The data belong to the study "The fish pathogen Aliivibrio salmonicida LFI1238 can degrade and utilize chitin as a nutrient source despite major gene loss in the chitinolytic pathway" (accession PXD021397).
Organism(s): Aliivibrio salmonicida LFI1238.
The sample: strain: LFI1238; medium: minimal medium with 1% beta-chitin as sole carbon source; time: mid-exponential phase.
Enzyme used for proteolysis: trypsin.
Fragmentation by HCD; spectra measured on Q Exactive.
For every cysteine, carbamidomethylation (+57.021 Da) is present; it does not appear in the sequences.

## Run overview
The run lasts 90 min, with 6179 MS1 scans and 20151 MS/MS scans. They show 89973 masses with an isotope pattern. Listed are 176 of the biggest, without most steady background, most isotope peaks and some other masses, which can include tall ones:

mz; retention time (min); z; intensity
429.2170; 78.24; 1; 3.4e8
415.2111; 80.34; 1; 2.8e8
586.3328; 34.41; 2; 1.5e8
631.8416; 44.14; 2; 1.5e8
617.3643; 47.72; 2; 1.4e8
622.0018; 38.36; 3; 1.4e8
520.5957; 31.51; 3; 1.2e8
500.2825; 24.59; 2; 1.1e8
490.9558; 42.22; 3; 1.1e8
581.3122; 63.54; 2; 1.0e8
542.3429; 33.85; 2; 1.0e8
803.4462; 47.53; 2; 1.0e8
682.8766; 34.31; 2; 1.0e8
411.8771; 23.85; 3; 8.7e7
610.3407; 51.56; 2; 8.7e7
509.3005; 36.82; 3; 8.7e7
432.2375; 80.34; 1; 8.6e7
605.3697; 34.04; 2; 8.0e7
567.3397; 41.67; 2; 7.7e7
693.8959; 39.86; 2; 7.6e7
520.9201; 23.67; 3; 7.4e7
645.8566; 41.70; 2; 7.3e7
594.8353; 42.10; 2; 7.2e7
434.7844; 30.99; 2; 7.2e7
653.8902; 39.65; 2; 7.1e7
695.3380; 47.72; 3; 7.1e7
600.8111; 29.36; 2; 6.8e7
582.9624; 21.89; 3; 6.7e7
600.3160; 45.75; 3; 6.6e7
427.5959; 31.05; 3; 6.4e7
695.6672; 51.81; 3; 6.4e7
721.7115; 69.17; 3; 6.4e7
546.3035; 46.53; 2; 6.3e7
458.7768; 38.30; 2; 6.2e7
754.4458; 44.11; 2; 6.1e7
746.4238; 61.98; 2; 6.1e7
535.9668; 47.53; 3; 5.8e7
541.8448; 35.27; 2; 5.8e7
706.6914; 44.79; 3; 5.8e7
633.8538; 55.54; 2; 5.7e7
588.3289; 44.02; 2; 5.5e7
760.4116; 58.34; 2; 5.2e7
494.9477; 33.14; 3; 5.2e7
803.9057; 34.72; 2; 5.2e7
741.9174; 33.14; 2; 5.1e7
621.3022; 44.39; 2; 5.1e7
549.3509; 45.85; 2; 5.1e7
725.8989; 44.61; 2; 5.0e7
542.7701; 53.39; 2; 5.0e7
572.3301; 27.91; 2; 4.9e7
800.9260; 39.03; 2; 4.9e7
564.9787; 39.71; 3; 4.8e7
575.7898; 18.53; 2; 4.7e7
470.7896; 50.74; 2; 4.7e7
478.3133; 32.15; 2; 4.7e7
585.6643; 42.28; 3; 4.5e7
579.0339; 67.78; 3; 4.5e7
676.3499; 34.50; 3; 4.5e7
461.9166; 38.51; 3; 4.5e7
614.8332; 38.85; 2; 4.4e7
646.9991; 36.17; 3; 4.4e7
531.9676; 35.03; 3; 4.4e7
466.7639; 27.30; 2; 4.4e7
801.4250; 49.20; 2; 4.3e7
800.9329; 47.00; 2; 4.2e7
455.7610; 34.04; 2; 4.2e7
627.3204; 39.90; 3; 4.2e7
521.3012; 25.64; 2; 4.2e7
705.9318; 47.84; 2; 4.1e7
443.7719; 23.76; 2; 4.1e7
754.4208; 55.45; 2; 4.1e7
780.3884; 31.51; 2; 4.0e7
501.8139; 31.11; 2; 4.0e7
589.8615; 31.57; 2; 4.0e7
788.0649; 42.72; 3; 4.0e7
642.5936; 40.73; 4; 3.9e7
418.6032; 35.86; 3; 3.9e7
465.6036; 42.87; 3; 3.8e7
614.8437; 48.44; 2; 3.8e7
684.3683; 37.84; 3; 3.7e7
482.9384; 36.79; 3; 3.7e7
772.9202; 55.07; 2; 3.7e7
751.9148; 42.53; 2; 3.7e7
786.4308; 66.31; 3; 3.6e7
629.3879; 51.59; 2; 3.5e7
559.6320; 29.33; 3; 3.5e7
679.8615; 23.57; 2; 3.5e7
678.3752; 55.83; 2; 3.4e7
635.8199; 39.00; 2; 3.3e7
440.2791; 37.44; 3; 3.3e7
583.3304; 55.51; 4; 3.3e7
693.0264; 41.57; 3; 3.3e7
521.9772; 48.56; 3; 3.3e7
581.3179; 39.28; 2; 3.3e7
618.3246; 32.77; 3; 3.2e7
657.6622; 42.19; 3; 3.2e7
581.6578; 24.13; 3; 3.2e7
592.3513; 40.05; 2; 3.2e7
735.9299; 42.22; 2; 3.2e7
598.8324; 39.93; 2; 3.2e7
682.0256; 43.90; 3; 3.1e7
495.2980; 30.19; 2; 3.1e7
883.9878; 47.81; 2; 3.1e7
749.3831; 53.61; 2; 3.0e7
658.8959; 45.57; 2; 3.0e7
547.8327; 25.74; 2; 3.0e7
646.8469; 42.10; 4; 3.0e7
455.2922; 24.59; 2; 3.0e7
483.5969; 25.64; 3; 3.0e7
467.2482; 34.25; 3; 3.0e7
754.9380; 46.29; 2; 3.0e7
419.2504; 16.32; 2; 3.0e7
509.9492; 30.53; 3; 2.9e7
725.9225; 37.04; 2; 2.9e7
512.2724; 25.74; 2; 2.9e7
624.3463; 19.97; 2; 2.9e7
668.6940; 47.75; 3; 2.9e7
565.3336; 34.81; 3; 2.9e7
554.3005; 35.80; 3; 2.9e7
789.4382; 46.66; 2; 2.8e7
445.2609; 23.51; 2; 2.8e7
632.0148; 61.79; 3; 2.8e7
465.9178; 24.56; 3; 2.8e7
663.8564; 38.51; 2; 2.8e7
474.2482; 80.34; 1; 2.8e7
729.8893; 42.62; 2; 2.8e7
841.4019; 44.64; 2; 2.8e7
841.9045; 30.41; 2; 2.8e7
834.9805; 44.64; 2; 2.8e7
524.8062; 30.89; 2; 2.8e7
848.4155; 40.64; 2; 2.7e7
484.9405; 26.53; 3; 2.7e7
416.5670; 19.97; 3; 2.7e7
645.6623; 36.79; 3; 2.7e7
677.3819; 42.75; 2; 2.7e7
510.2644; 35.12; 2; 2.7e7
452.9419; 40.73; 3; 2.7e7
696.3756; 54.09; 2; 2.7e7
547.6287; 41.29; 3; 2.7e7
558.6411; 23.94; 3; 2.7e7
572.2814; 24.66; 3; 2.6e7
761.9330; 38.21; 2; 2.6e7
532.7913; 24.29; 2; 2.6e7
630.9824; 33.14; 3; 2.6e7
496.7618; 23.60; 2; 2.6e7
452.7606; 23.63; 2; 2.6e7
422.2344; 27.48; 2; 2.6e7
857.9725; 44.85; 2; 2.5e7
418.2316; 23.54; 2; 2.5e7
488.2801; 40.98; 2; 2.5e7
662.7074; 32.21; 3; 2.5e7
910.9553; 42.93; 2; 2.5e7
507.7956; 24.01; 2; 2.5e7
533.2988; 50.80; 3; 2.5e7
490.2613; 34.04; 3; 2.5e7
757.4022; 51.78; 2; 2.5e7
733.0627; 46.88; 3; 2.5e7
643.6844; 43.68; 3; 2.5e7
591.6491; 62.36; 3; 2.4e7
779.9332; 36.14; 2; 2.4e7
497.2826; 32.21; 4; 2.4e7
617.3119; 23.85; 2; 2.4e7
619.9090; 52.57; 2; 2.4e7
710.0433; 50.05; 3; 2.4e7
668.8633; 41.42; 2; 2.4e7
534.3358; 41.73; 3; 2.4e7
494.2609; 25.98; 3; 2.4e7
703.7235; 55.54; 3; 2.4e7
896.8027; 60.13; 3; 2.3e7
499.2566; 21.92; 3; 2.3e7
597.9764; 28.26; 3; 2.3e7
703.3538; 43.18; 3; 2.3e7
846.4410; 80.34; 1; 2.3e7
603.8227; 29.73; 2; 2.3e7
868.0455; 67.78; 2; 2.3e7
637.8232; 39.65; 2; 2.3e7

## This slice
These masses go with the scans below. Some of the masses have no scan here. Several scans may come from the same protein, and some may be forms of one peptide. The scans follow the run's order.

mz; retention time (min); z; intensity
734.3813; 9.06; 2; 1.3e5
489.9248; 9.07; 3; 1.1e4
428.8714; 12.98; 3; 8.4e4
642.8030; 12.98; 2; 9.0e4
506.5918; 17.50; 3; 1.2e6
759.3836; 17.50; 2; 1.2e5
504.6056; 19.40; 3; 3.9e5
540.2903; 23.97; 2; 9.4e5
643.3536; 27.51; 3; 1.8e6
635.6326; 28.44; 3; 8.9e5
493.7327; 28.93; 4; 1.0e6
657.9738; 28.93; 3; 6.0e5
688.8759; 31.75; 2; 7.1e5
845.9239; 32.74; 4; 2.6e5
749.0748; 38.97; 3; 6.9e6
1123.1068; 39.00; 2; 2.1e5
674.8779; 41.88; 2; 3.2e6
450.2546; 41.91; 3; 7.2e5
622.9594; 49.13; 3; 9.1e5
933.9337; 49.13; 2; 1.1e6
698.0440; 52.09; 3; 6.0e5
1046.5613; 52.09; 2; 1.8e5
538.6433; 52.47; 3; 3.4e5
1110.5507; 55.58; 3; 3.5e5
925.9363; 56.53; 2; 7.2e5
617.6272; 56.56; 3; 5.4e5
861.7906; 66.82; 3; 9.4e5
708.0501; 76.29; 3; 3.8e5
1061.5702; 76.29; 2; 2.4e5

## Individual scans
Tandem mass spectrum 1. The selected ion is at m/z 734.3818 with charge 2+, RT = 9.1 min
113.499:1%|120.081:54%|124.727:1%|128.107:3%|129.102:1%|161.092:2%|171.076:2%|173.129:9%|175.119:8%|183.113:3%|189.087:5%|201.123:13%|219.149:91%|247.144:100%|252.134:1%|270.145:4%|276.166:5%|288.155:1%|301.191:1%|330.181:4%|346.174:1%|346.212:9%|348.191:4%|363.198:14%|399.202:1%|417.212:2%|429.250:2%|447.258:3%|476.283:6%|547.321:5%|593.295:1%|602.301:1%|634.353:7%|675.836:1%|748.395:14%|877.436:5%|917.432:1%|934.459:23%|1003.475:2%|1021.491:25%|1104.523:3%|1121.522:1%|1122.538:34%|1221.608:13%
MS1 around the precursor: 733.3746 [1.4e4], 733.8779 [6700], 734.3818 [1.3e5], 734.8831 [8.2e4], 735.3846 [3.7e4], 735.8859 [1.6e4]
Best candidate: VFVTSGENSALSTR (good)
From: GlcNAc-binding protein A (gbpA, B6EQB6)
Peaks accounted for: 120.081 imm. F; 161.092 internal TS-CO; 171.076 internal TS-H2O; 173.129 internal VT-CO; 175.119 y1; 183.113 internal VT-H2O; 189.087 internal TS; 201.123 internal VT; 219.149 a2; 247.144 b2; 270.145 internal VTS-H2O; 276.166 y2; 288.155 internal VTS; 330.181 internal FVT-H2O; 346.174 y3-NH3; 346.212 b3; 348.191 internal FVT; 363.198 y3; 429.250 b4-H2O; 447.258 b4; 476.283 y4; 547.321 y5; 602.301 y12-H2O^2+; 634.353 y6; 675.836 y13-H2O^2+; 748.395 y7; 877.436 y8; 917.432 y9-NH3; 934.459 y9; 1003.475 y10-H2O; 1021.491 y10; 1104.523 y11-H2O; 1122.538 y11; 1221.608 y12

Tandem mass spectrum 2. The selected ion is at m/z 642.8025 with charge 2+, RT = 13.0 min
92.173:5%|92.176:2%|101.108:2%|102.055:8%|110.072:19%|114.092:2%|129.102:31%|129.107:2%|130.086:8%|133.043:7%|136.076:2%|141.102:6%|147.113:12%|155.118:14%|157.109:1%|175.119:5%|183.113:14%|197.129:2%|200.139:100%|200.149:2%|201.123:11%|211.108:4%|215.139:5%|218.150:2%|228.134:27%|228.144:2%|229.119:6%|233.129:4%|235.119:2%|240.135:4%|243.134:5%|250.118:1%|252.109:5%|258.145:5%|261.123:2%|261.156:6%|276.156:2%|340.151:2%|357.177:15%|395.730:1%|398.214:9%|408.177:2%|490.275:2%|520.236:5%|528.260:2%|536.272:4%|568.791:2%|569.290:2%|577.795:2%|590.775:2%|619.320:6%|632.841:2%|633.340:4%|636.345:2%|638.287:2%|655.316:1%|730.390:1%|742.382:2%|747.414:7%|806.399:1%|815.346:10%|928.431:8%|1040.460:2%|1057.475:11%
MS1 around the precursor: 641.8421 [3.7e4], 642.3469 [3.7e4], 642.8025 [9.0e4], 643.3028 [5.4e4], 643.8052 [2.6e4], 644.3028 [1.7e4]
Best candidate: NIELCQEHNK (firm)
From: 4-hydroxy-tetrahydrodipicolinate reductase (dapB, B6ENC8)
Peaks accounted for: 101.108 imm. K; 102.055 imm. E; 110.072 imm. H; 129.102 y1-H2O; 130.086 y1-NH3; 133.043 imm. C(cam); 147.113 y1; 200.139 a2; 211.108 b2-NH3; 215.139 internal IE-CO; 228.134 b2; 243.134 internal IE; 252.109 internal HN; 261.156 y2; 340.151 b3-NH3; 357.177 b3; 398.214 y3; 408.177 y6^2+; 520.236 y8-H2O^2+; 638.287 y5-NH3; 655.316 y5; 815.346 y6; 928.431 y7; 1057.475 y8

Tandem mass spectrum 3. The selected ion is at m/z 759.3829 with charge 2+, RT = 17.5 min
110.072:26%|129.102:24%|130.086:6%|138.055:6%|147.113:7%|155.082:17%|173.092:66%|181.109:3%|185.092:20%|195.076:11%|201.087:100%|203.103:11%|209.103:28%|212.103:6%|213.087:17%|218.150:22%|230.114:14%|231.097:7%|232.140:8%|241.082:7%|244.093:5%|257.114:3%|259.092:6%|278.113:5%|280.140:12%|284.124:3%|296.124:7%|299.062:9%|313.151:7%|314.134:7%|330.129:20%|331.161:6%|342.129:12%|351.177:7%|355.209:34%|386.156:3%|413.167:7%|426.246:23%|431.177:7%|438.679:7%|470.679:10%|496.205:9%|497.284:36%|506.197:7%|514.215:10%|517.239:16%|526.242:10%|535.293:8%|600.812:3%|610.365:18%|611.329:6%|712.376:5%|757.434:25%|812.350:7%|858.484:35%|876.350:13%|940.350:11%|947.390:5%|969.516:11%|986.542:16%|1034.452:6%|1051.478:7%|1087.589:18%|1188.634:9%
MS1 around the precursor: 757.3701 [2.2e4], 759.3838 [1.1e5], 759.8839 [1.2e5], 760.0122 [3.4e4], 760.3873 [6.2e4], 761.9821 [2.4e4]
Best candidate: AEETTQTFIAAHAK (firm)
From: Ancillary SecYEG translocon subunit (VSAL_I0731, B6EGY9)
Peaks accounted for: 110.072 imm. H; 129.102 y1-H2O; 130.086 y1-NH3; 147.113 y1; 173.092 a2; 181.109 internal AH-CO; 185.092 internal TT-H2O; 201.087 b2; 203.103 internal TT; 209.103 internal AH; 212.103 internal TQ-H2O; 213.087 internal ET-H2O; 218.150 y2; 230.114 internal TQ; 231.097 internal ET; 241.082 internal EE-H2O; 259.092 internal EE; 280.140 internal AAH; 313.151 internal TTQ-H2O; 330.129 b3; 331.161 internal TTQ; 351.177 internal AAHA; 355.209 y3; 413.167 b4-H2O; 426.246 y4; 431.177 b4; 497.284 y5; 514.215 b5-H2O; 535.293 y10-H2O^2+; 610.365 y6; 757.434 y7; 858.484 y8; 969.516 y9-NH3; 986.542 y9; 1087.589 y10; 1188.634 y11

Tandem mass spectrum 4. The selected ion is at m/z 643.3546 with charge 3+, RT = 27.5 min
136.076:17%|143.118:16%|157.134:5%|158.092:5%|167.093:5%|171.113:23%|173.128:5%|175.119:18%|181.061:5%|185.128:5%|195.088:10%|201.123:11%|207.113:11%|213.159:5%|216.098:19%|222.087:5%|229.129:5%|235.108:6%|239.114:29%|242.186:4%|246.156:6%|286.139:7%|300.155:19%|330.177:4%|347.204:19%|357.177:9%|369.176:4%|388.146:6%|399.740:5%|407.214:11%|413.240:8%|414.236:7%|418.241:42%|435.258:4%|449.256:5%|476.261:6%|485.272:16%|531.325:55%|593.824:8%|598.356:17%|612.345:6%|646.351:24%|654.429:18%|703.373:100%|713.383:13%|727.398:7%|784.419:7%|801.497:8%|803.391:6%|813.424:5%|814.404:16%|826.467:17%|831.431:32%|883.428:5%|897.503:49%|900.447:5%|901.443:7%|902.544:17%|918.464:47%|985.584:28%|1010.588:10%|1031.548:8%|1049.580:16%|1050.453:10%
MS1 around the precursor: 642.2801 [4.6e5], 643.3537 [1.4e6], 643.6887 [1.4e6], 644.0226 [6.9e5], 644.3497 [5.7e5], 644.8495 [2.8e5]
Best candidate: VAELKGDIALSQGDIATAR (firm)
From: Ancillary SecYEG translocon subunit (VSAL_I0731, B6EGY9)
Peaks accounted for: 143.118 a2; 157.134 internal IA-CO; 158.092 y1-NH3; 171.113 b2; 173.128 internal LS-CO; 175.119 y1; 185.128 internal IA; 201.123 internal LS; 216.098 internal SQ; 229.129 y2-NH3; 242.186 internal LK; 246.156 y2; 286.139 internal GDI; 300.155 b3; 330.177 y3-NH3; 347.204 y3; 357.177 internal GDIA; 388.146 internal SQGD; 407.214 y8-H2O^2+; 413.240 b4; 414.236 internal LKGD; 418.241 y4; 449.256 b9^2+; 531.325 y5; 598.356 b6; 646.351 y6; 703.373 y7; 713.383 b7; 813.424 y8-H2O; 814.404 y8-NH3; 826.467 b8; 831.431 y8; 897.503 b9; 900.447 y9-H2O; 901.443 y9-NH3; 918.464 y9; 1010.588 b10; 1031.548 y10
Likely also present: THM[Oxidation]TFPVLLGR, charge 2, m/z 644.35; its peaks: 239.114 b2; 654.429 y6; 801.497 y7; 902.544 y8; 1049.580 y9

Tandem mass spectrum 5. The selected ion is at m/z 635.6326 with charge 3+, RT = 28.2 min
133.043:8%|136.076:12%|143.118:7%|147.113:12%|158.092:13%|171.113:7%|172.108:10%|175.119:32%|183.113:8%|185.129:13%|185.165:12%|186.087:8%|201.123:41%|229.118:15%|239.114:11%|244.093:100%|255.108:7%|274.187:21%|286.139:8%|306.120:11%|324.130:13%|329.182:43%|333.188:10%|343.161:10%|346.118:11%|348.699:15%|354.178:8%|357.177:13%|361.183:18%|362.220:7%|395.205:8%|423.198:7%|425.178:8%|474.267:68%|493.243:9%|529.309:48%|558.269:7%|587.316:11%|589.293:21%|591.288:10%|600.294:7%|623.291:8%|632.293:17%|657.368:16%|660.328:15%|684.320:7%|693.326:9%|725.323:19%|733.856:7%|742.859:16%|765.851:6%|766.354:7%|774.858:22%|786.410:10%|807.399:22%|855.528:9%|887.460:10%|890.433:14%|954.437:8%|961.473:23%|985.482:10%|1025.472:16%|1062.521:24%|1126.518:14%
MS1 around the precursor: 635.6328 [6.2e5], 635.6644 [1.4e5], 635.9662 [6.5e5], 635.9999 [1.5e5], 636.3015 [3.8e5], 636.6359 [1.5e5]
Best candidate: AGDIVGEHTAM[Oxidation]FADIGER (firm)
From: 4-hydroxy-tetrahydrodipicolinate reductase (dapB, B6ENC8)
Peaks accounted for: 143.118 internal IG-CO; 158.092 y1-NH3; 171.113 internal IG; 175.119 y1; 201.123 internal DI-CO; 229.118 internal DI; 239.114 internal HT; 244.093 b3; 286.139 internal GDI; 306.120 internal GEH-H2O; 324.130 internal GEH; 329.182 a4; 357.177 b4; 361.183 y3; 423.198 internal VGEH; 425.178 internal GEHT; 474.267 y4; 589.293 y5; 600.294 y11-CH4SO^2+; 632.293 y11^2+; 660.328 y6; 693.326 y13-CH4SO^2+; 725.323 y13^2+; 742.859 y14-CH4SO^2+; 765.851 y14-H2O^2+; 766.354 y14-H2O^2+ isotope; 774.858 y14^2+; 807.399 y7; 890.433 y8-CH4SO; 954.437 y8; 961.473 y9-CH4SO; 1025.472 y9; 1062.521 y10-CH4SO; 1126.518 y10

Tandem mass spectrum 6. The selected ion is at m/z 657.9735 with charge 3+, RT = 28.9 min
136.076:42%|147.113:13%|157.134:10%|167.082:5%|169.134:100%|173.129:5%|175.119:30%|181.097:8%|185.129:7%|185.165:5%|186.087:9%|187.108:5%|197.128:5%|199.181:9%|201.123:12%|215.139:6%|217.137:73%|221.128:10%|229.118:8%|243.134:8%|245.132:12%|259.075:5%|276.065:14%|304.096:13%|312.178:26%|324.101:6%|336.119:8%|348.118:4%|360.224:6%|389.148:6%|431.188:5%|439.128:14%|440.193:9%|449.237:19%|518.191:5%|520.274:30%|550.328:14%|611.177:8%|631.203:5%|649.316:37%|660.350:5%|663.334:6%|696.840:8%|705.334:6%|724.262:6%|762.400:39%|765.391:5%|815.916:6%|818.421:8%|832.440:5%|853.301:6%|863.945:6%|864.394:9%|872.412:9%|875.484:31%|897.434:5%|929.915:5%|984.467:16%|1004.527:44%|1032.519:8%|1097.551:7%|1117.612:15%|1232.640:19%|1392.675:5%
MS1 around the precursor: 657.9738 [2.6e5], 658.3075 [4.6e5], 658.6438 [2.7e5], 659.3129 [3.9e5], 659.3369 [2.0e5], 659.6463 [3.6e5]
Best candidate: IMGDYCDIEIIEAHHR (firm)
From: 4-hydroxy-tetrahydrodipicolinate reductase (dapB, B6ENC8)
Peaks accounted for: 136.076 imm. Y; 175.119 y1; 201.123 internal DI-CO; 215.139 internal IE-CO; 217.137 a2; 229.118 internal DI; 243.134 internal IE; 245.132 b2; 276.065 internal CD; 304.096 internal MGD; 312.178 y2; 324.101 internal YC; 336.119 internal GDY; 389.148 internal CDI; 439.128 internal DYC; 449.237 y3; 518.191 internal CDIE; 520.274 y4; 649.316 y5; 696.840 y11^2+; 762.400 y6; 864.394 y14^2+; 875.484 y7; 929.915 y15^2+; 1004.527 y8; 1117.612 y9; 1232.640 y10; 1392.675 y11

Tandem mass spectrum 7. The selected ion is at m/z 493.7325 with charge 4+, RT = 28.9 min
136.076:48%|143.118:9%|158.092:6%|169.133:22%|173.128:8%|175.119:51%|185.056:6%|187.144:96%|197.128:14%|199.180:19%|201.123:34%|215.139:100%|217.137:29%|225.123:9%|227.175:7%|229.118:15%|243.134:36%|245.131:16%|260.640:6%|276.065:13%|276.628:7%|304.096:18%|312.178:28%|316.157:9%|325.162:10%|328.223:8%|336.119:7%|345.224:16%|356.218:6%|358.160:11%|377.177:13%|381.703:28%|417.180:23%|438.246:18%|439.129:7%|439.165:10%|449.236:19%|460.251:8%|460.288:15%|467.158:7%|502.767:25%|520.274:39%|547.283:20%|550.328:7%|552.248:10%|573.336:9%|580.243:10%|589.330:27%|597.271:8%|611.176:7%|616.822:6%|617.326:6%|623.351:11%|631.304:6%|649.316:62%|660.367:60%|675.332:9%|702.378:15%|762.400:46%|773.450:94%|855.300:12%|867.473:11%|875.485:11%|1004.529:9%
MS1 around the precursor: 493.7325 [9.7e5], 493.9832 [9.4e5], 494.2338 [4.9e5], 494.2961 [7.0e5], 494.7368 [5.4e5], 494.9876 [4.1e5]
The same neutral mass as scan 6, at another charge and at about the same time. Shared peaks include that scan's y1, y2, y3, y4, y5, y6, y7 and y8.
Best candidate: IMGDYCDIEIIEAHHR (firm)
From: 4-hydroxy-tetrahydrodipicolinate reductase (dapB, B6ENC8)
Peaks accounted for: 136.076 imm. Y; 158.092 y1-NH3; 175.119 y1; 217.137 a2; 225.123 y3^2+; 245.131 b2; 260.640 y4^2+; 304.096 internal MGD; 312.178 y2; 316.157 y5-H2O^2+; 325.162 y5^2+; 336.119 internal GDY; 356.218 internal IEI; 358.160 internal DIE; 381.703 y6^2+; 417.180 b4; 438.246 y7^2+; 439.129 internal DYC; 449.236 y3; 467.158 internal MGDY; 502.767 y8^2+; 520.274 y4; 552.248 a5; 580.243 b5; 616.822 y10^2+; 617.326 y10^2+ isotope; 631.304 y5-H2O; 649.316 y5; 762.400 y6; 855.300 b7; 875.485 y7; 1004.529 y8

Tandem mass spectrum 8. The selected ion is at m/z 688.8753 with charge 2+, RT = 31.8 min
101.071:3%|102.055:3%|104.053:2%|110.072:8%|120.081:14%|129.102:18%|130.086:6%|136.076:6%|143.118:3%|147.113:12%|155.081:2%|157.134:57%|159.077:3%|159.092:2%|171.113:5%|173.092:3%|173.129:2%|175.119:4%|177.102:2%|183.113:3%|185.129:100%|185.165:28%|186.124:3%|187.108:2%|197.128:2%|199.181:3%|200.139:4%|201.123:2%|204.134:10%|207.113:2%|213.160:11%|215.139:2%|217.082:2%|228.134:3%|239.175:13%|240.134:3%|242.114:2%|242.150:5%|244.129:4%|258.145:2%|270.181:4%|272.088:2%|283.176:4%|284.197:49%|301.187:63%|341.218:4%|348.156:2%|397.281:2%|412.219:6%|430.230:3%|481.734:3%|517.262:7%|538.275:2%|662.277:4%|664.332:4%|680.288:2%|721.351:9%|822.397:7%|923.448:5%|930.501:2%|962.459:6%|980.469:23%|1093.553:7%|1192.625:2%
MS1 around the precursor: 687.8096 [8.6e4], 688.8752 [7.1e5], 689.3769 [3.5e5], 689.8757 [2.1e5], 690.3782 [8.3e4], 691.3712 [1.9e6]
Best candidate: AIVIGTTGFSEPGK (firm)
From: 4-hydroxy-tetrahydrodipicolinate reductase (dapB, B6ENC8)
Peaks accounted for: 102.055 imm. E; 120.081 imm. F; 129.102 y1-H2O; 130.086 y1-NH3; 143.118 internal IG-CO; 147.113 y1; 155.081 internal PG; 157.134 a2; 159.077 internal GT; 171.113 internal IG; 185.129 b2; 185.165 internal IV-CO; 186.124 y2-H2O; 187.108 y2-NH3; 204.134 y2; 213.160 internal IV; 217.082 internal SE; 270.181 internal VIG; 283.176 y3-H2O; 284.197 b3; 301.187 y3; 397.281 b4; 412.219 y4-H2O; 430.230 y4; 481.734 y10-H2O^2+; 517.262 y5; 538.275 y11-H2O^2+; 664.332 y6; 721.351 y7; 822.397 y8; 923.448 y9; 962.459 y10-H2O; 980.469 y10; 1093.553 y11; 1192.625 y12

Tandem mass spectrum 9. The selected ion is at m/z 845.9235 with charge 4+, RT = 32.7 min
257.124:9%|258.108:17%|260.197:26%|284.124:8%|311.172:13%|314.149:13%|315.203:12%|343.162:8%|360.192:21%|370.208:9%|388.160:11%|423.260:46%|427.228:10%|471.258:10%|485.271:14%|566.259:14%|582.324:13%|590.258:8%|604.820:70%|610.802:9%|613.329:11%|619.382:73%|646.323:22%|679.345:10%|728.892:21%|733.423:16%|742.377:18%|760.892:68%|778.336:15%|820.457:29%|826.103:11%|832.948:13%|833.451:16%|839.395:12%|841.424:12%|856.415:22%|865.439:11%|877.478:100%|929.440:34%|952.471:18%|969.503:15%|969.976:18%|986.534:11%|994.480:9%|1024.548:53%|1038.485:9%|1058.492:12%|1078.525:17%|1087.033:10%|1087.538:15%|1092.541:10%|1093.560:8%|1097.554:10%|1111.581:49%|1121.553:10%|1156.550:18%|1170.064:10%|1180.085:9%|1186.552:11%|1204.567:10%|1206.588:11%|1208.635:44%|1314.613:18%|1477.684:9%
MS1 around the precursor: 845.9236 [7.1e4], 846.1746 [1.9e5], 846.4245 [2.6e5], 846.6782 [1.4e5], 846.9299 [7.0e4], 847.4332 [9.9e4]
Best candidate: INKEQENIGAGQLNDKGEFSPSFGSNPVYLK (firm)
From: GlcNAc-binding protein A (gbpA, B6EQB6)
Peaks accounted for: 257.124 internal AGQ; 258.108 internal EQ; 260.197 y2; 311.172 internal NPV; 314.149 internal GAGQ; 343.162 internal LND; 360.192 internal PVY; 370.208 internal AGQL; 423.260 y3; 471.258 internal LNDK; 485.271 b4; 590.258 internal PSFGSN; 604.820 y11^2+; 613.329 b5; 619.382 y5; 733.423 y6; 742.377 b6; 820.457 y7; 839.395 b7-NH3; 841.424 prec-H2O^4+; 856.415 b7; 877.478 y8; 952.471 b8-NH3; 969.503 b8; 969.976 b18^2+; 1024.548 y9; 1078.525 b20-NH3^2+; 1087.033 b20^2+; 1087.538 b20^2+ isotope; 1093.560 y10-H2O; 1097.554 b10; 1111.581 y10; 1170.064 b22-H2O^2+; 1206.588 y23^2+; 1208.635 y11
Likely also present: GYFKEEGLNVTIQEPADPSM[Oxidation]PAK, charge 3, m/z 846.41; its peaks: 315.203 y3; 646.323 y6; 929.440 y9; 1038.485 b9

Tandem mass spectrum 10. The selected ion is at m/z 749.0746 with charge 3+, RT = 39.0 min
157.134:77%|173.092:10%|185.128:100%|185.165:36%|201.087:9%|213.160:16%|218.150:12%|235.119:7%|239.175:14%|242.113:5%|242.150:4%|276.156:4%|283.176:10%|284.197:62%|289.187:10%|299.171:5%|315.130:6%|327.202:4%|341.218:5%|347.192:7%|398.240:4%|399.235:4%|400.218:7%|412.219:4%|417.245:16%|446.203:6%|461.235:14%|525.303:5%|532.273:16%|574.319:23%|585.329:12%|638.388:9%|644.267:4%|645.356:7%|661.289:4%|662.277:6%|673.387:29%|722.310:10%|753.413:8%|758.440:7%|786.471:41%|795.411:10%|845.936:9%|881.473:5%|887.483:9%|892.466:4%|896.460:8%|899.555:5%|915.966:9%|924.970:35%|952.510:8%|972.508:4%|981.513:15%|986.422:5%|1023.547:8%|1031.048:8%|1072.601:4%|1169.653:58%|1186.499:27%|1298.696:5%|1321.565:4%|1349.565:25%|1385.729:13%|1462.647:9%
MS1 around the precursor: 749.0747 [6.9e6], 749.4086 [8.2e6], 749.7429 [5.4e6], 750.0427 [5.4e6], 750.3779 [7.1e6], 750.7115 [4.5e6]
Relative to scan 8, this peptide measures about 868.47 Da heavier. The peaks in common include that scan's b2 and b3. Moved by the same mass: that scan's y2 to 1072.601 (y10 here), y3 to 1169.653 (y11 here), y4 to 1298.696 (y12 here), y5 to 1385.729 (y13 here).
Best candidate: AIVIGTTGFSEPGKELIDQAAK (firm)
From: 4-hydroxy-tetrahydrodipicolinate reductase (dapB, B6ENC8)
Peaks accounted for: 157.134 a2; 185.128 b2; 185.165 internal IV-CO; 213.160 internal IV; 218.150 y2; 283.176 internal PGK; 284.197 b3; 289.187 y3; 315.130 internal DQA; 399.235 y4-H2O; 400.218 y4-NH3; 412.219 internal EPGK; 417.245 y4; 525.303 internal PGKEL; 532.273 y5; 585.329 y11^2+; 638.388 b7-H2O; 645.356 y6; 758.440 y7; 795.411 y15^2+; 845.936 y16^2+; 887.483 y8; 896.460 y17^2+; 915.966 y18-H2O^2+; 924.970 y18^2+; 972.508 y19-H2O^2+; 981.513 y19^2+; 1031.048 y20^2+; 1072.601 y10; 1169.653 y11; 1298.696 y12; 1385.729 y13
Likely also present: AEYTPHVDTGDYIIVINAEK, charge 3, m/z 750.04; its peaks: 201.087 b2; 276.156 y2; 347.192 y3; 461.235 y4; 574.319 y5; 673.387 y6; 786.471 y7; 899.555 y8; 1186.499 b11; 1349.565 b12; 1462.647 b13

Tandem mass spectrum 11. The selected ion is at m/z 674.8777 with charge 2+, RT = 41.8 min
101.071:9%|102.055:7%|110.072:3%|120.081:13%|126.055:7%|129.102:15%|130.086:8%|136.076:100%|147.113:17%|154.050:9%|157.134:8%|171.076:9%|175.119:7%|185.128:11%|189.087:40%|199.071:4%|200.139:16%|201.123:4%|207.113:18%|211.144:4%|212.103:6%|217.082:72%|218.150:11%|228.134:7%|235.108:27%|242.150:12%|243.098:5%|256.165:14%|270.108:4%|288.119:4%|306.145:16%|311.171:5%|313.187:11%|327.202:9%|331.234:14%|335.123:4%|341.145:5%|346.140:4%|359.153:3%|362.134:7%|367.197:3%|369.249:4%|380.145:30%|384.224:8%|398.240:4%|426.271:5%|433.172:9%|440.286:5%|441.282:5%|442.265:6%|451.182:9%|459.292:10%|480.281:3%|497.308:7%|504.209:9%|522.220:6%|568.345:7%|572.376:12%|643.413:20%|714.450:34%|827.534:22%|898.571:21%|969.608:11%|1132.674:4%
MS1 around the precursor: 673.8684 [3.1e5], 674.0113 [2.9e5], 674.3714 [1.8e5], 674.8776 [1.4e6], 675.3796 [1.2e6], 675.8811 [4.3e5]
Best candidate: SEYAALAALQLAK (firm)
From: Ancillary SecYEG translocon subunit (VSAL_I0731, B6EGY9)
Peaks accounted for: 101.071 imm. Q; 102.055 imm. E; 129.102 y1-H2O; 130.086 y1-NH3; 136.076 imm. Y; 147.113 y1; 157.134 internal AL-CO; 185.128 internal AL; 189.087 a2; 199.071 b2-H2O; 200.139 y2-H2O; 201.123 y2-NH3; 207.113 internal YA-CO; 217.082 b2; 218.150 y2; 235.108 internal YA; 242.150 internal LQ; 256.165 internal AAL; 306.145 internal YAA; 313.187 internal ALQ; 327.202 internal AALA; 331.234 y3; 362.134 b3-H2O; 369.249 internal LAAL; 380.145 b3; 384.224 internal AALQ; 426.271 internal ALQL; 433.172 b4-H2O; 441.282 y4-H2O; 442.265 y4-NH3; 451.182 b4; 459.292 y4; 504.209 b5-H2O; 522.220 b5; 572.376 y5; 643.413 y6; 714.450 y7; 827.534 y8; 898.571 y9; 969.608 y10; 1132.674 y11

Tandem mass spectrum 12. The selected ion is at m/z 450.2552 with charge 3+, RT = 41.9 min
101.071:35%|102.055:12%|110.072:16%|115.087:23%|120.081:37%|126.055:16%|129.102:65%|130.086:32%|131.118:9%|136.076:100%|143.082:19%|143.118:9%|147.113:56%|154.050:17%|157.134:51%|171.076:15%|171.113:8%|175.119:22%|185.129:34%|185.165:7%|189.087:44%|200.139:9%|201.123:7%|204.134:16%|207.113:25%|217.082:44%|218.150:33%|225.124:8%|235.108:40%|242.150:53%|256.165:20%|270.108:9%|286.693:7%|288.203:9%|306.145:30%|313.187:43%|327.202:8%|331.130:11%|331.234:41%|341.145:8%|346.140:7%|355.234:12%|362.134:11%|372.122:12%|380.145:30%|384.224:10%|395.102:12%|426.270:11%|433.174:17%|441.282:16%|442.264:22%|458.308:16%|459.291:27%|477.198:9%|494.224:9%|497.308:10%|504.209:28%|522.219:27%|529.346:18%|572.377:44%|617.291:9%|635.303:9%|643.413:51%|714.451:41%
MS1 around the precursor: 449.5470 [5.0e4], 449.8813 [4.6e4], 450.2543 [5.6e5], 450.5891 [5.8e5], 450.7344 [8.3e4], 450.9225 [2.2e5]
Same neutral mass as scan 11, in a different charge state and at about the same time. Recurring here: that scan's b5, y1, y2, y3, y4, y5, y6 and y7.
Best candidate: SEYAALAALQLAK (firm)
From: Ancillary SecYEG translocon subunit (VSAL_I0731, B6EGY9)
Peaks accounted for: 101.071 imm. Q; 102.055 imm. E; 115.087 internal AA-CO; 129.102 y1-H2O; 130.086 y1-NH3; 136.076 imm. Y; 143.082 internal AA; 147.113 y1; 157.134 internal AL-CO; 185.129 internal AL; 189.087 a2; 200.139 y2-H2O; 201.123 y2-NH3; 207.113 internal YA-CO; 217.082 b2; 218.150 y2; 235.108 internal YA; 242.150 internal LQ; 256.165 internal AAL; 286.693 y5^2+; 306.145 internal YAA; 313.187 internal ALQ; 327.202 internal AALA; 331.234 y3; 355.234 internal LQL; 362.134 b3-H2O; 380.145 b3; 384.224 internal AALQ; 426.270 internal ALQL; 433.174 b4-H2O; 441.282 y4-H2O; 442.264 y4-NH3; 459.291 y4; 494.224 a5; 504.209 b5-H2O; 522.219 b5; 572.377 y5; 617.291 b6-H2O; 635.303 b6; 643.413 y6; 714.451 y7

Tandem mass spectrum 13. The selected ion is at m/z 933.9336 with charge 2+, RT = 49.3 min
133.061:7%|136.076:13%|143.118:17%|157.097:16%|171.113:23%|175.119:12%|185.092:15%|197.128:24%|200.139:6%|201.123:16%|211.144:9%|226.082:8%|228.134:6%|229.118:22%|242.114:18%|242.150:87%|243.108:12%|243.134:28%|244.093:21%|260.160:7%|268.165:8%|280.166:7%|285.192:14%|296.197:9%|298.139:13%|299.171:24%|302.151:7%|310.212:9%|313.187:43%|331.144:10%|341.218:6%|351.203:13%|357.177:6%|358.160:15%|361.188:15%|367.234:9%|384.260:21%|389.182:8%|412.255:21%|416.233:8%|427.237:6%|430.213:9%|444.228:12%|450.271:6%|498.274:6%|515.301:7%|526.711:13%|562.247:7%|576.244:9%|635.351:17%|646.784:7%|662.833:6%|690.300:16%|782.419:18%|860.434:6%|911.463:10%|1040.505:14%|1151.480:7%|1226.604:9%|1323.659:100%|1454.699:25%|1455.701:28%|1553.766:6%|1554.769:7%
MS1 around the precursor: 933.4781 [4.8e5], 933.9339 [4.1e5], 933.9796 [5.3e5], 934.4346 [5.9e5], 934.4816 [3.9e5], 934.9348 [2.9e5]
Best candidate: SPGFYTM[Oxidation]HDVLDLDQI (good)
From: 4-hydroxy-tetrahydrodipicolinate reductase (dapB, B6ENC8)
Peaks accounted for: 136.076 imm. Y; 157.097 a2; 185.092 b2; 242.114 b3; 243.134 y2-NH3; 260.160 y2; 357.177 y3-H2O; 358.160 y3-NH3; 361.188 a4; 389.182 b4; 526.711 b9^2+; 576.244 b10^2+; 690.300 b12^2+; 1151.480 b10
Likely also present: GIAAVMPSVEEFPYTVR, charge 2, m/z 933.48; its peaks: 171.113 b2; 175.119 y1; 242.150 b3; 313.187 b4; 412.255 b5; 635.351 y5; 782.419 y6; 911.463 y7; 1040.505 y8; 1226.604 y10; 1323.659 y11; 1454.699 y12; 1553.766 y13

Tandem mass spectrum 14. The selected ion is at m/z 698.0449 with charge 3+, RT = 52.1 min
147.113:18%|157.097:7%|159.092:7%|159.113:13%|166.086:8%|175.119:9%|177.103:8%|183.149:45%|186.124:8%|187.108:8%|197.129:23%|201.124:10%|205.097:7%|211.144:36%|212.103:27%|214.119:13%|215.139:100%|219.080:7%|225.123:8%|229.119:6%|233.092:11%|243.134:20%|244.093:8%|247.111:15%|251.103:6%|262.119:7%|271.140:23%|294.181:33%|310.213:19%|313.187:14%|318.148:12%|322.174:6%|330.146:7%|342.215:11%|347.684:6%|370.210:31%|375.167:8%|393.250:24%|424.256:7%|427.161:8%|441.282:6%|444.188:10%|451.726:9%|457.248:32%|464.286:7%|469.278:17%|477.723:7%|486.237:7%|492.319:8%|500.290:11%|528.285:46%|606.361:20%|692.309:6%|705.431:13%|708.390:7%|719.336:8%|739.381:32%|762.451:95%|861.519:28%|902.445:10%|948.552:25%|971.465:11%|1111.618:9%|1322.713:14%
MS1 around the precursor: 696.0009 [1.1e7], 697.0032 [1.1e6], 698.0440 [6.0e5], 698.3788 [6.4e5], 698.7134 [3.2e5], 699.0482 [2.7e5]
Best candidate: EIPIVM[Oxidation]APNYSVGVNVVFK (firm)
From: 4-hydroxy-tetrahydrodipicolinate reductase (dapB, B6ENC8)
Peaks accounted for: 147.113 y1; 157.097 internal VG; 159.113 internal SV-CO; 183.149 internal IP-CO; 186.124 internal VN-CO; 187.108 internal SV; 197.129 y3^2+; 211.144 internal IP; 212.103 internal PN; 214.119 internal VN; 215.139 a2; 219.080 internal M[Oxidation]A; 225.123 b2-H2O; 233.092 internal YS-H2O; 243.134 b2; 247.111 internal VM[Oxidation]; 251.103 internal YS; 271.140 internal GVN; 294.181 y2; 310.213 internal PIV; 313.187 internal VNV; 318.148 internal VM[Oxidation]A; 322.174 b3-H2O; 370.210 internal VGVN; 375.167 internal PNY; 393.250 y3; 457.248 internal PIVM[Oxidation]; 492.319 y4; 528.285 internal PIVM[Oxidation]A; 606.361 y5; 705.431 y6; 762.451 y7; 861.519 y8; 948.552 y9; 1111.618 y10; 1322.713 y12

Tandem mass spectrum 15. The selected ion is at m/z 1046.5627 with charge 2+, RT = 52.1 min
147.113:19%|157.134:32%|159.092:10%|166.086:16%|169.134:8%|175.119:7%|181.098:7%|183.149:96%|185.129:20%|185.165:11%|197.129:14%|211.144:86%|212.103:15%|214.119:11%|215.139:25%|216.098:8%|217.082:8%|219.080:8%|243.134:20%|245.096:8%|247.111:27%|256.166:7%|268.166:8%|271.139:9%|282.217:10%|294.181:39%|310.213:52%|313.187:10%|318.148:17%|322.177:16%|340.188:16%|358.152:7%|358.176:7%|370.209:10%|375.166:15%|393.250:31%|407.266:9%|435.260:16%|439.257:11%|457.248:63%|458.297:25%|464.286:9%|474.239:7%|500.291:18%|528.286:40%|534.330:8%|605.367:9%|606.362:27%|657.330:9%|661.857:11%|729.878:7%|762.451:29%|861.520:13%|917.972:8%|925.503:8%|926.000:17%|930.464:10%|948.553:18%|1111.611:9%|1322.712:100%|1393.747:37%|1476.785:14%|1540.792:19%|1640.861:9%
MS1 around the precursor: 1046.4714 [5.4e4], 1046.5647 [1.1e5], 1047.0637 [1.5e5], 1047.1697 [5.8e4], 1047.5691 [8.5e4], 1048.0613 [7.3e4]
Same neutral mass as scan 14, at another charge and at about the same time. The peaks in common include scan 14's y2, y3, y5, y7, y8, y9, y10 and y12.
Best candidate: EIPIVM[Oxidation]APNYSVGVNVVFK (firm)
From: 4-hydroxy-tetrahydrodipicolinate reductase (dapB, B6ENC8)
Peaks accounted for: 147.113 y1; 215.139 a2; 243.134 b2; 256.166 internal VGV; 271.139 internal GVN; 294.181 y2; 310.213 internal PIV; 313.187 internal VNV; 318.148 internal VM[Oxidation]A; 322.177 b3-H2O; 340.188 b3; 370.209 internal VGVN; 375.166 internal PNY; 393.250 y3; 435.260 b4-H2O; 457.248 internal PIVM[Oxidation]; 528.286 internal PIVM[Oxidation]A; 534.330 b5-H2O; 606.362 y5; 661.857 y12^2+; 762.451 y7; 861.520 y8; 925.503 y17^2+; 926.000 y17^2+ isotope; 948.553 y9; 1111.611 y10; 1322.712 y12; 1393.747 y13; 1476.785 y14-CH4SO; 1540.792 y14

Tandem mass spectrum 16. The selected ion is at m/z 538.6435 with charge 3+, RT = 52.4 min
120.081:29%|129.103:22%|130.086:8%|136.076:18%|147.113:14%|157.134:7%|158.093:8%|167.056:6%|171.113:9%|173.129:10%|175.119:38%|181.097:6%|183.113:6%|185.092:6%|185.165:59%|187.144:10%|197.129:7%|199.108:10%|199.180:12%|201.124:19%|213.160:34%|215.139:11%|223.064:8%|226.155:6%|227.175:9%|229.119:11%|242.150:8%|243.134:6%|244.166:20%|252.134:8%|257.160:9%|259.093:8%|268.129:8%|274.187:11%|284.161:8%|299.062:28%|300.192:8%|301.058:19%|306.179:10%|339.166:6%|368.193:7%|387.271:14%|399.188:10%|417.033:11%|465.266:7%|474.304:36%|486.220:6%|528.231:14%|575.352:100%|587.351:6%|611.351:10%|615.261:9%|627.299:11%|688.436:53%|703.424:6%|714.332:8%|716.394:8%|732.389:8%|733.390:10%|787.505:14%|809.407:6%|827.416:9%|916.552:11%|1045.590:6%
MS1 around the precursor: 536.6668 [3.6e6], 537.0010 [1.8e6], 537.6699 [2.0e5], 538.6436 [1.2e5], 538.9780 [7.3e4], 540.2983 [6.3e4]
Best candidate: no peptide assigned

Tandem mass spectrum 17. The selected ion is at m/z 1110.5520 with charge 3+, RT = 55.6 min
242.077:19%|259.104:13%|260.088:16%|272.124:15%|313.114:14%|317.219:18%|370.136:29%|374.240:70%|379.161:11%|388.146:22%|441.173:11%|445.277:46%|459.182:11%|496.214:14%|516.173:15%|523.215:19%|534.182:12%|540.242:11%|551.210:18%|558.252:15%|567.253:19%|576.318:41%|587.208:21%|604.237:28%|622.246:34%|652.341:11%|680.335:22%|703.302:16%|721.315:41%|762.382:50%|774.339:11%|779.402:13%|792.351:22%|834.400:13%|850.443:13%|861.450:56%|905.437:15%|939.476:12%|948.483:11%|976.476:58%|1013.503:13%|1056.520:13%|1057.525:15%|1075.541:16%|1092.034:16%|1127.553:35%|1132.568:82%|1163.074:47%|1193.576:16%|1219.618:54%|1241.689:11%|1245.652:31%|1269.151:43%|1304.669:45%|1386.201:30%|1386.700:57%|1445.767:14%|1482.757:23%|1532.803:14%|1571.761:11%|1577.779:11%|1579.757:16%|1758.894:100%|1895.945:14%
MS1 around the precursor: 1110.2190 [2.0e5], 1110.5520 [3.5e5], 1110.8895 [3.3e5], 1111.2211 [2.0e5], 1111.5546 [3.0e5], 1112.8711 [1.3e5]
Best candidate: AVN[Deamidated]GSQYAVLAAASEHPESSLIGVDVGEMAGLGK with an M+1 precursor (good)
From: 4-hydroxy-tetrahydrodipicolinate reductase (dapB, B6ENC8)
Peaks accounted for: 242.077 internal N[Deamidated]GS-H2O; 260.088 internal N[Deamidated]GS; 272.124 internal VN[Deamidated]G; 317.219 y3; 374.240 y4; 379.161 internal SQY; 388.146 internal N[Deamidated]GSQ; 445.277 y5; 540.242 b6-H2O; 558.252 b6; 576.318 y6; 703.302 b7-H2O; 721.315 b7; 762.382 y8; 774.339 b8-H2O; 792.351 b8; 834.400 b17^2+; 861.450 y9; 939.476 y19-H2O^2+; 948.483 y19^2+; 976.476 y10; 1056.520 y21^2+; 1057.525 b11-H2O; 1075.541 b11; 1092.034 y22^2+; 1127.553 b23^2+; 1132.568 y12; 1163.074 y24^2+; 1219.618 y25^2+; 1245.652 y13; 1269.151 y26^2+; 1386.201 y28^2+; 1386.700 y28^2+ isotope; 1445.767 y15; 1532.803 y16; 1579.757 y32^2+; 1758.894 y18; 1895.945 y19

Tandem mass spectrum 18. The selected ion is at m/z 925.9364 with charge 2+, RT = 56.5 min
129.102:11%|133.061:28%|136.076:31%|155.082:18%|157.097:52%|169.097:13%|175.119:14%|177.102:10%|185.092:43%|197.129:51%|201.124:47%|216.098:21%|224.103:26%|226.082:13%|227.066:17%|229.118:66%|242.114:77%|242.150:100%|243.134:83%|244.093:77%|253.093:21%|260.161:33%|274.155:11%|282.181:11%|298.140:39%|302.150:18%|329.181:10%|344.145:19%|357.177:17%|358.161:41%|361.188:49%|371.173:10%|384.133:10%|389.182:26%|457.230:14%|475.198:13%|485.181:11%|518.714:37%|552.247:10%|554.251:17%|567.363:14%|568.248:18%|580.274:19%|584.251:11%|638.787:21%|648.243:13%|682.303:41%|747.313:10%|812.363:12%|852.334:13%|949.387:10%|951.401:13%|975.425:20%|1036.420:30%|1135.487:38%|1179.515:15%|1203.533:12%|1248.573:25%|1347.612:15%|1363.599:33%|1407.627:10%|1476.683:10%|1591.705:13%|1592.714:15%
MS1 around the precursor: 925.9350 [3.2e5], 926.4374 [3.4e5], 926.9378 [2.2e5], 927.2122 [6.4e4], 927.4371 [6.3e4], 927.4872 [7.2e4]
Against scan 13, this peptide measures about 15.99 Da lighter. The peaks in common include that scan's b2, b3, b4 and y2. Moved by the same mass, divided by the ion's charge: scan 13's b9^2+ to 518.714, b10 to 1135.487, b10^2+ to 568.248, b12^2+ to 682.303.
Best candidate: SPGFYTMHDVLDLDQI (firm)
From: 4-hydroxy-tetrahydrodipicolinate reductase (dapB, B6ENC8)
Peaks accounted for: 136.076 imm. Y; 155.082 internal PG; 157.097 a2; 185.092 b2; 201.124 internal LD-CO; 216.098 internal DQ-CO; 224.103 b3-H2O; 229.118 internal LD; 242.114 b3; 242.150 y2-H2O; 243.134 y2-NH3; 244.093 internal DQ; 253.093 internal HD; 260.161 y2; 302.150 internal PGF; 344.145 internal DLD; 357.177 y3-H2O; 358.161 y3-NH3; 361.188 a4; 371.173 b4-H2O; 384.133 internal MHD; 389.182 b4; 457.230 internal LDLD; 485.181 internal TMHD; 518.714 b9^2+; 552.247 b5; 568.248 b10^2+; 682.303 b12^2+; 1036.420 b9; 1135.487 b10; 1248.573 b11; 1363.599 b12; 1476.683 b13; 1591.705 b14; 1592.714 b14 isotope

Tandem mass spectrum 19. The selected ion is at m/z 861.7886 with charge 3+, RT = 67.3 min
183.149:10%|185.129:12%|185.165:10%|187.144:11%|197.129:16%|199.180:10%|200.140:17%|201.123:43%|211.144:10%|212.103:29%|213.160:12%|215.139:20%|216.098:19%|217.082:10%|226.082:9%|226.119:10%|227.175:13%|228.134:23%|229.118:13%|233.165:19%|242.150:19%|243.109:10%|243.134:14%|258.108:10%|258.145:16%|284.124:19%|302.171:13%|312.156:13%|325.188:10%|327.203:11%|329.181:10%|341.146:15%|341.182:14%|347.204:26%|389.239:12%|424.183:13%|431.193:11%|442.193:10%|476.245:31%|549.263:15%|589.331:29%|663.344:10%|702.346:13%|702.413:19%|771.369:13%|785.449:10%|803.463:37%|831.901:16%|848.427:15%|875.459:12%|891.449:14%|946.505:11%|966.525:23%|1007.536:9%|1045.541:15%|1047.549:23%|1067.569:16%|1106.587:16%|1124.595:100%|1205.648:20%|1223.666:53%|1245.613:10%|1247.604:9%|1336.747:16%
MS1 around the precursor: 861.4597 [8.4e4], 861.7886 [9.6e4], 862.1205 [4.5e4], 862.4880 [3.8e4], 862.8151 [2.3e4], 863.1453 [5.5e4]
Best candidate: VQVEANQLDAALEQLIWISNNSK (tentative)
From: Ancillary SecYEG translocon subunit (VSAL_I0731, B6EGY9), if the peptide is right
Peaks accounted for: 200.140 a2; 228.134 b2; 327.203 b3; 549.263 y5; 848.427 y7
Likely also present: SITGPADFIQTNIVGTYTLLEATR, charge 3, m/z 861.12; its peaks: 201.123 b2; 302.171 b3; 347.204 y3; 476.245 y4; 589.331 y5; 702.413 y6; 803.463 y7; 966.525 y8; 1067.569 y9; 1124.595 y10; 1223.666 y11; 1245.613 b12; 1336.747 y12

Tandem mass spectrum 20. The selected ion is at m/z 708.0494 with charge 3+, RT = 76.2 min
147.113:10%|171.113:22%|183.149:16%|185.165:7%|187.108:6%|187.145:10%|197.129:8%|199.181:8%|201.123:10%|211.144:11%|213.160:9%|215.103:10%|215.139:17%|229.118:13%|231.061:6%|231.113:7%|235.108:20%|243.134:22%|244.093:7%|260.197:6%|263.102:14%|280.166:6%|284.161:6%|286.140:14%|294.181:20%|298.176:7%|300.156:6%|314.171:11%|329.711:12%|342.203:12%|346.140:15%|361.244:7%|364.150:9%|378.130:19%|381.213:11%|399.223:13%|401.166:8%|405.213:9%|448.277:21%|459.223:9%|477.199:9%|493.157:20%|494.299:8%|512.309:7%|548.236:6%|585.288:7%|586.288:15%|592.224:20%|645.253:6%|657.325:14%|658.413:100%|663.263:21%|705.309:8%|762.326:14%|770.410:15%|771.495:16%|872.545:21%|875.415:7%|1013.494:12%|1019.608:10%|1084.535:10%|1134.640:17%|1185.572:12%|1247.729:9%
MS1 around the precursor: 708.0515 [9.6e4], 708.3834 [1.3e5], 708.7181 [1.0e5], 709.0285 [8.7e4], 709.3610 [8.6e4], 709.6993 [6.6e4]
Best candidate: AVDDFDVIIDFTLPISTLK (firm)
From: 4-hydroxy-tetrahydrodipicolinate reductase (dapB, B6ENC8)
Peaks accounted for: 147.113 y1; 171.113 b2; 260.197 y2; 280.166 internal PIS-H2O; 286.140 b3; 298.176 internal PIS; 329.711 y6^2+; 342.203 internal IID; 346.140 internal DFT-H2O; 361.244 y3; 364.150 internal DFT; 378.130 internal DDF; 399.223 internal PIST; 401.166 b4; 448.277 y4; 477.199 internal VDDF; 493.157 internal DDFD; 512.309 internal PISTL; 548.236 b5; 645.253 b6-H2O; 658.413 y6; 663.263 b6; 762.326 b7; 771.495 y7; 872.545 y8; 875.415 b8; 1019.608 y9; 1134.640 y10; 1247.729 y11
Likely also present: GDLEAVLELTANELAYEFK, charge 3, m/z 709.03; its peaks: 294.181 y2; 585.288 b6; 586.288 y4; 657.325 y5; 770.410 y6; 1013.494 y8; 1084.535 y9; 1185.572 y10

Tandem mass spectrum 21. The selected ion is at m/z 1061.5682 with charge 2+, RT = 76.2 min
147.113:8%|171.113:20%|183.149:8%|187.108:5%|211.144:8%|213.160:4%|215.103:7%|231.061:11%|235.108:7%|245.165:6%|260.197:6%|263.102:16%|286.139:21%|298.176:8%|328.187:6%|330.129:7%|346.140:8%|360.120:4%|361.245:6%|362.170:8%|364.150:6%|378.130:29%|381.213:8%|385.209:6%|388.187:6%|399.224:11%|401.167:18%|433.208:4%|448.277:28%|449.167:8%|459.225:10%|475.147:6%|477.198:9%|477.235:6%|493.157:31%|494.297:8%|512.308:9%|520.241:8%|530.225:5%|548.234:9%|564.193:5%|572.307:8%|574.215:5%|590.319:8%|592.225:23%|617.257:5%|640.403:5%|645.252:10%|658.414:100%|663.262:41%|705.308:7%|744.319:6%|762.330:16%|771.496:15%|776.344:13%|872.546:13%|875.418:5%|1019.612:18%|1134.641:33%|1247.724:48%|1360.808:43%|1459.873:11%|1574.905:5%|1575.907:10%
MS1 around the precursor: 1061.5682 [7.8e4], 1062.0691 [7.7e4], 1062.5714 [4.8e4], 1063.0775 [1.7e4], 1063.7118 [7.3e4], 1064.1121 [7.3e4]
Same neutral mass as scan 20, in a different charge state and at about the same time. The peaks in common include scan 20's y3, y4, y6, y7, y8, y9, y10 and y11.
Best candidate: AVDDFDVIIDFTLPISTLK (firm)
From: 4-hydroxy-tetrahydrodipicolinate reductase (dapB, B6ENC8)
Peaks accounted for: 147.113 y1; 171.113 b2; 183.149 internal LP-CO; 187.108 internal VD-CO; 211.144 internal LP; 213.160 internal VI; 215.103 internal VD; 231.061 internal DD; 235.108 internal DF-CO; 260.197 y2; 263.102 internal DF; 286.139 b3; 298.176 internal PIS; 328.187 internal DVI; 330.129 internal VDD; 346.140 internal DFT-H2O; 361.245 y3; 362.170 internal FDV; 364.150 internal DFT; 378.130 internal DDF; 399.224 internal PIST; 401.167 b4; 448.277 y4; 477.198 internal VDDF; 477.235 internal IDFT; 493.157 internal DDFD; 512.308 internal PISTL; 520.241 a5; 530.225 b5-H2O; 548.234 b5; 640.403 y6-H2O; 645.252 b6-H2O; 658.414 y6; 663.262 b6; 744.319 b7-H2O; 762.330 b7; 771.496 y7; 872.546 y8; 875.418 b8; 1019.612 y9; 1134.641 y10; 1247.724 y11; 1360.808 y12; 1459.873 y13; 1574.905 y14; 1575.907 y14 isotope

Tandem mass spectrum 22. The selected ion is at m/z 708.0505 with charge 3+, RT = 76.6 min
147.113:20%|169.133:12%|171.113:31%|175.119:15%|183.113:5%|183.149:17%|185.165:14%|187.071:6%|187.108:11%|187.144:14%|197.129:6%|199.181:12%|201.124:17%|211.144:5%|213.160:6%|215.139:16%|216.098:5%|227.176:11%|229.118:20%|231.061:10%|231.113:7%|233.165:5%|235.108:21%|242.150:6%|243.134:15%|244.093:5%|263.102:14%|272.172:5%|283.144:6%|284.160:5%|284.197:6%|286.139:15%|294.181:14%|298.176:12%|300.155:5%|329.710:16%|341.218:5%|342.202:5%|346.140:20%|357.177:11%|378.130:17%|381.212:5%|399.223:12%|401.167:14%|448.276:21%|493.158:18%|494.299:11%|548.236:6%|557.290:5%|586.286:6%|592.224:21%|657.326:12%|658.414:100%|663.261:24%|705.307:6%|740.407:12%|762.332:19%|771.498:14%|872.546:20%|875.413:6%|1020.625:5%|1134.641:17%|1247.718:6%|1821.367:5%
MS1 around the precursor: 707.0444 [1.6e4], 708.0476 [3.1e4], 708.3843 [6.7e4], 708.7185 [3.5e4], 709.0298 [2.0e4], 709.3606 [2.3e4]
The same precursor as scan 20 and at about the same time. The peaks in common include scan 20's y1, y4, y6, y6^2+, y7, y8, y10 and y11.
Best candidate: AVDDFDVIIDFTLPISTLK (firm)
From: 4-hydroxy-tetrahydrodipicolinate reductase (dapB, B6ENC8)
Peaks accounted for: 147.113 y1; 171.113 b2; 286.139 b3; 298.176 internal PIS; 329.710 y6^2+; 342.202 internal IID; 378.130 internal DDF; 399.223 internal PIST; 401.167 b4; 448.276 y4; 493.158 internal DDFD; 548.236 b5; 658.414 y6; 663.261 b6; 762.332 b7; 771.498 y7; 872.546 y8; 875.413 b8; 1134.641 y10; 1247.718 y11

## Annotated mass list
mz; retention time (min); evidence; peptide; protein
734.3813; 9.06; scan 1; VFVTSGENSALSTR; gbpA
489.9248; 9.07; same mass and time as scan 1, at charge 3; VFVTSGENSALSTR; gbpA
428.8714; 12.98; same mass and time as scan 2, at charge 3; NIELCQEHNK; dapB
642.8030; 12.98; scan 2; NIELCQEHNK; dapB
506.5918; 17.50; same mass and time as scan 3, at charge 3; AEETTQTFIAAHAK; Ancillary SecYEG translocon subunit (B6EGY9)
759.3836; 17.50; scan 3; AEETTQTFIAAHAK; Ancillary SecYEG translocon subunit (B6EGY9)
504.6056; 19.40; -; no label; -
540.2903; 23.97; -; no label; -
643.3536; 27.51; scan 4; VAELKGDIALSQGDIATAR; Ancillary SecYEG translocon subunit (B6EGY9)
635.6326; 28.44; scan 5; AGDIVGEHTAM[Oxidation]FADIGER; dapB
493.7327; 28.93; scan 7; IMGDYCDIEIIEAHHR; dapB
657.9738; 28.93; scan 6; IMGDYCDIEIIEAHHR; dapB
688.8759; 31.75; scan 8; AIVIGTTGFSEPGK; dapB
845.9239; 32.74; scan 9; INKEQENIGAGQLNDKGEFSPSFGSNPVYLK; gbpA
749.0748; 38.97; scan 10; AIVIGTTGFSEPGKELIDQAAK; dapB
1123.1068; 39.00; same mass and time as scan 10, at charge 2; AIVIGTTGFSEPGKELIDQAAK; dapB
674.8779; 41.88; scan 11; SEYAALAALQLAK; Ancillary SecYEG translocon subunit (B6EGY9)
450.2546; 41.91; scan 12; SEYAALAALQLAK; Ancillary SecYEG translocon subunit (B6EGY9)
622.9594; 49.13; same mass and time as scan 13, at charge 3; SPGFYTM[Oxidation]HDVLDLDQI; dapB
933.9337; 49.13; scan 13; SPGFYTM[Oxidation]HDVLDLDQI; dapB
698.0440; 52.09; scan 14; EIPIVM[Oxidation]APNYSVGVNVVFK; dapB
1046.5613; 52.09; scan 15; EIPIVM[Oxidation]APNYSVGVNVVFK; dapB
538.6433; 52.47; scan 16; no label; -
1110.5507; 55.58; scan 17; AVN[Deamidated]GSQYAVLAAASEHPESSLIGVDVGEMAGLGK with an M+1 precursor; dapB
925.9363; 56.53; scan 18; SPGFYTMHDVLDLDQI; dapB
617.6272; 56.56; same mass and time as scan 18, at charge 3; SPGFYTMHDVLDLDQI; dapB
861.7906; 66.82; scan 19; VQVEANQLDAALEQLIWISNNSK (uncertain); Ancillary SecYEG translocon subunit (B6EGY9), if the peptide is right
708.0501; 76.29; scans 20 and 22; AVDDFDVIIDFTLPISTLK; dapB
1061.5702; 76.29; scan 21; AVDDFDVIIDFTLPISTLK; dapB

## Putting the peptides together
- Scans 1 and 9: 2 peptides of GlcNAc-binding protein A (gbpA, B6EQB6). These scans cover residues 238-251 and 273-303 of its 491 residues.
- Scans 2, 5, 6, 7, 8, 10, 13, 14, 15, 17, 18, 20, 21 and 22: 9 peptides of 4-hydroxy-tetrahydrodipicolinate reductase (dapB, B6ENC8). These scans cover residues 20-53, 65-134, 142-157, 209-226 and 254-269 of its 269 residues.
- Scans 3, 4, 11 and 12: 3 peptides of Ancillary SecYEG translocon subunit (VSAL_I0731, B6EGY9). These scans cover residues 71-97 and 161-179 of its 203 residues. Scan 19 may belong here too.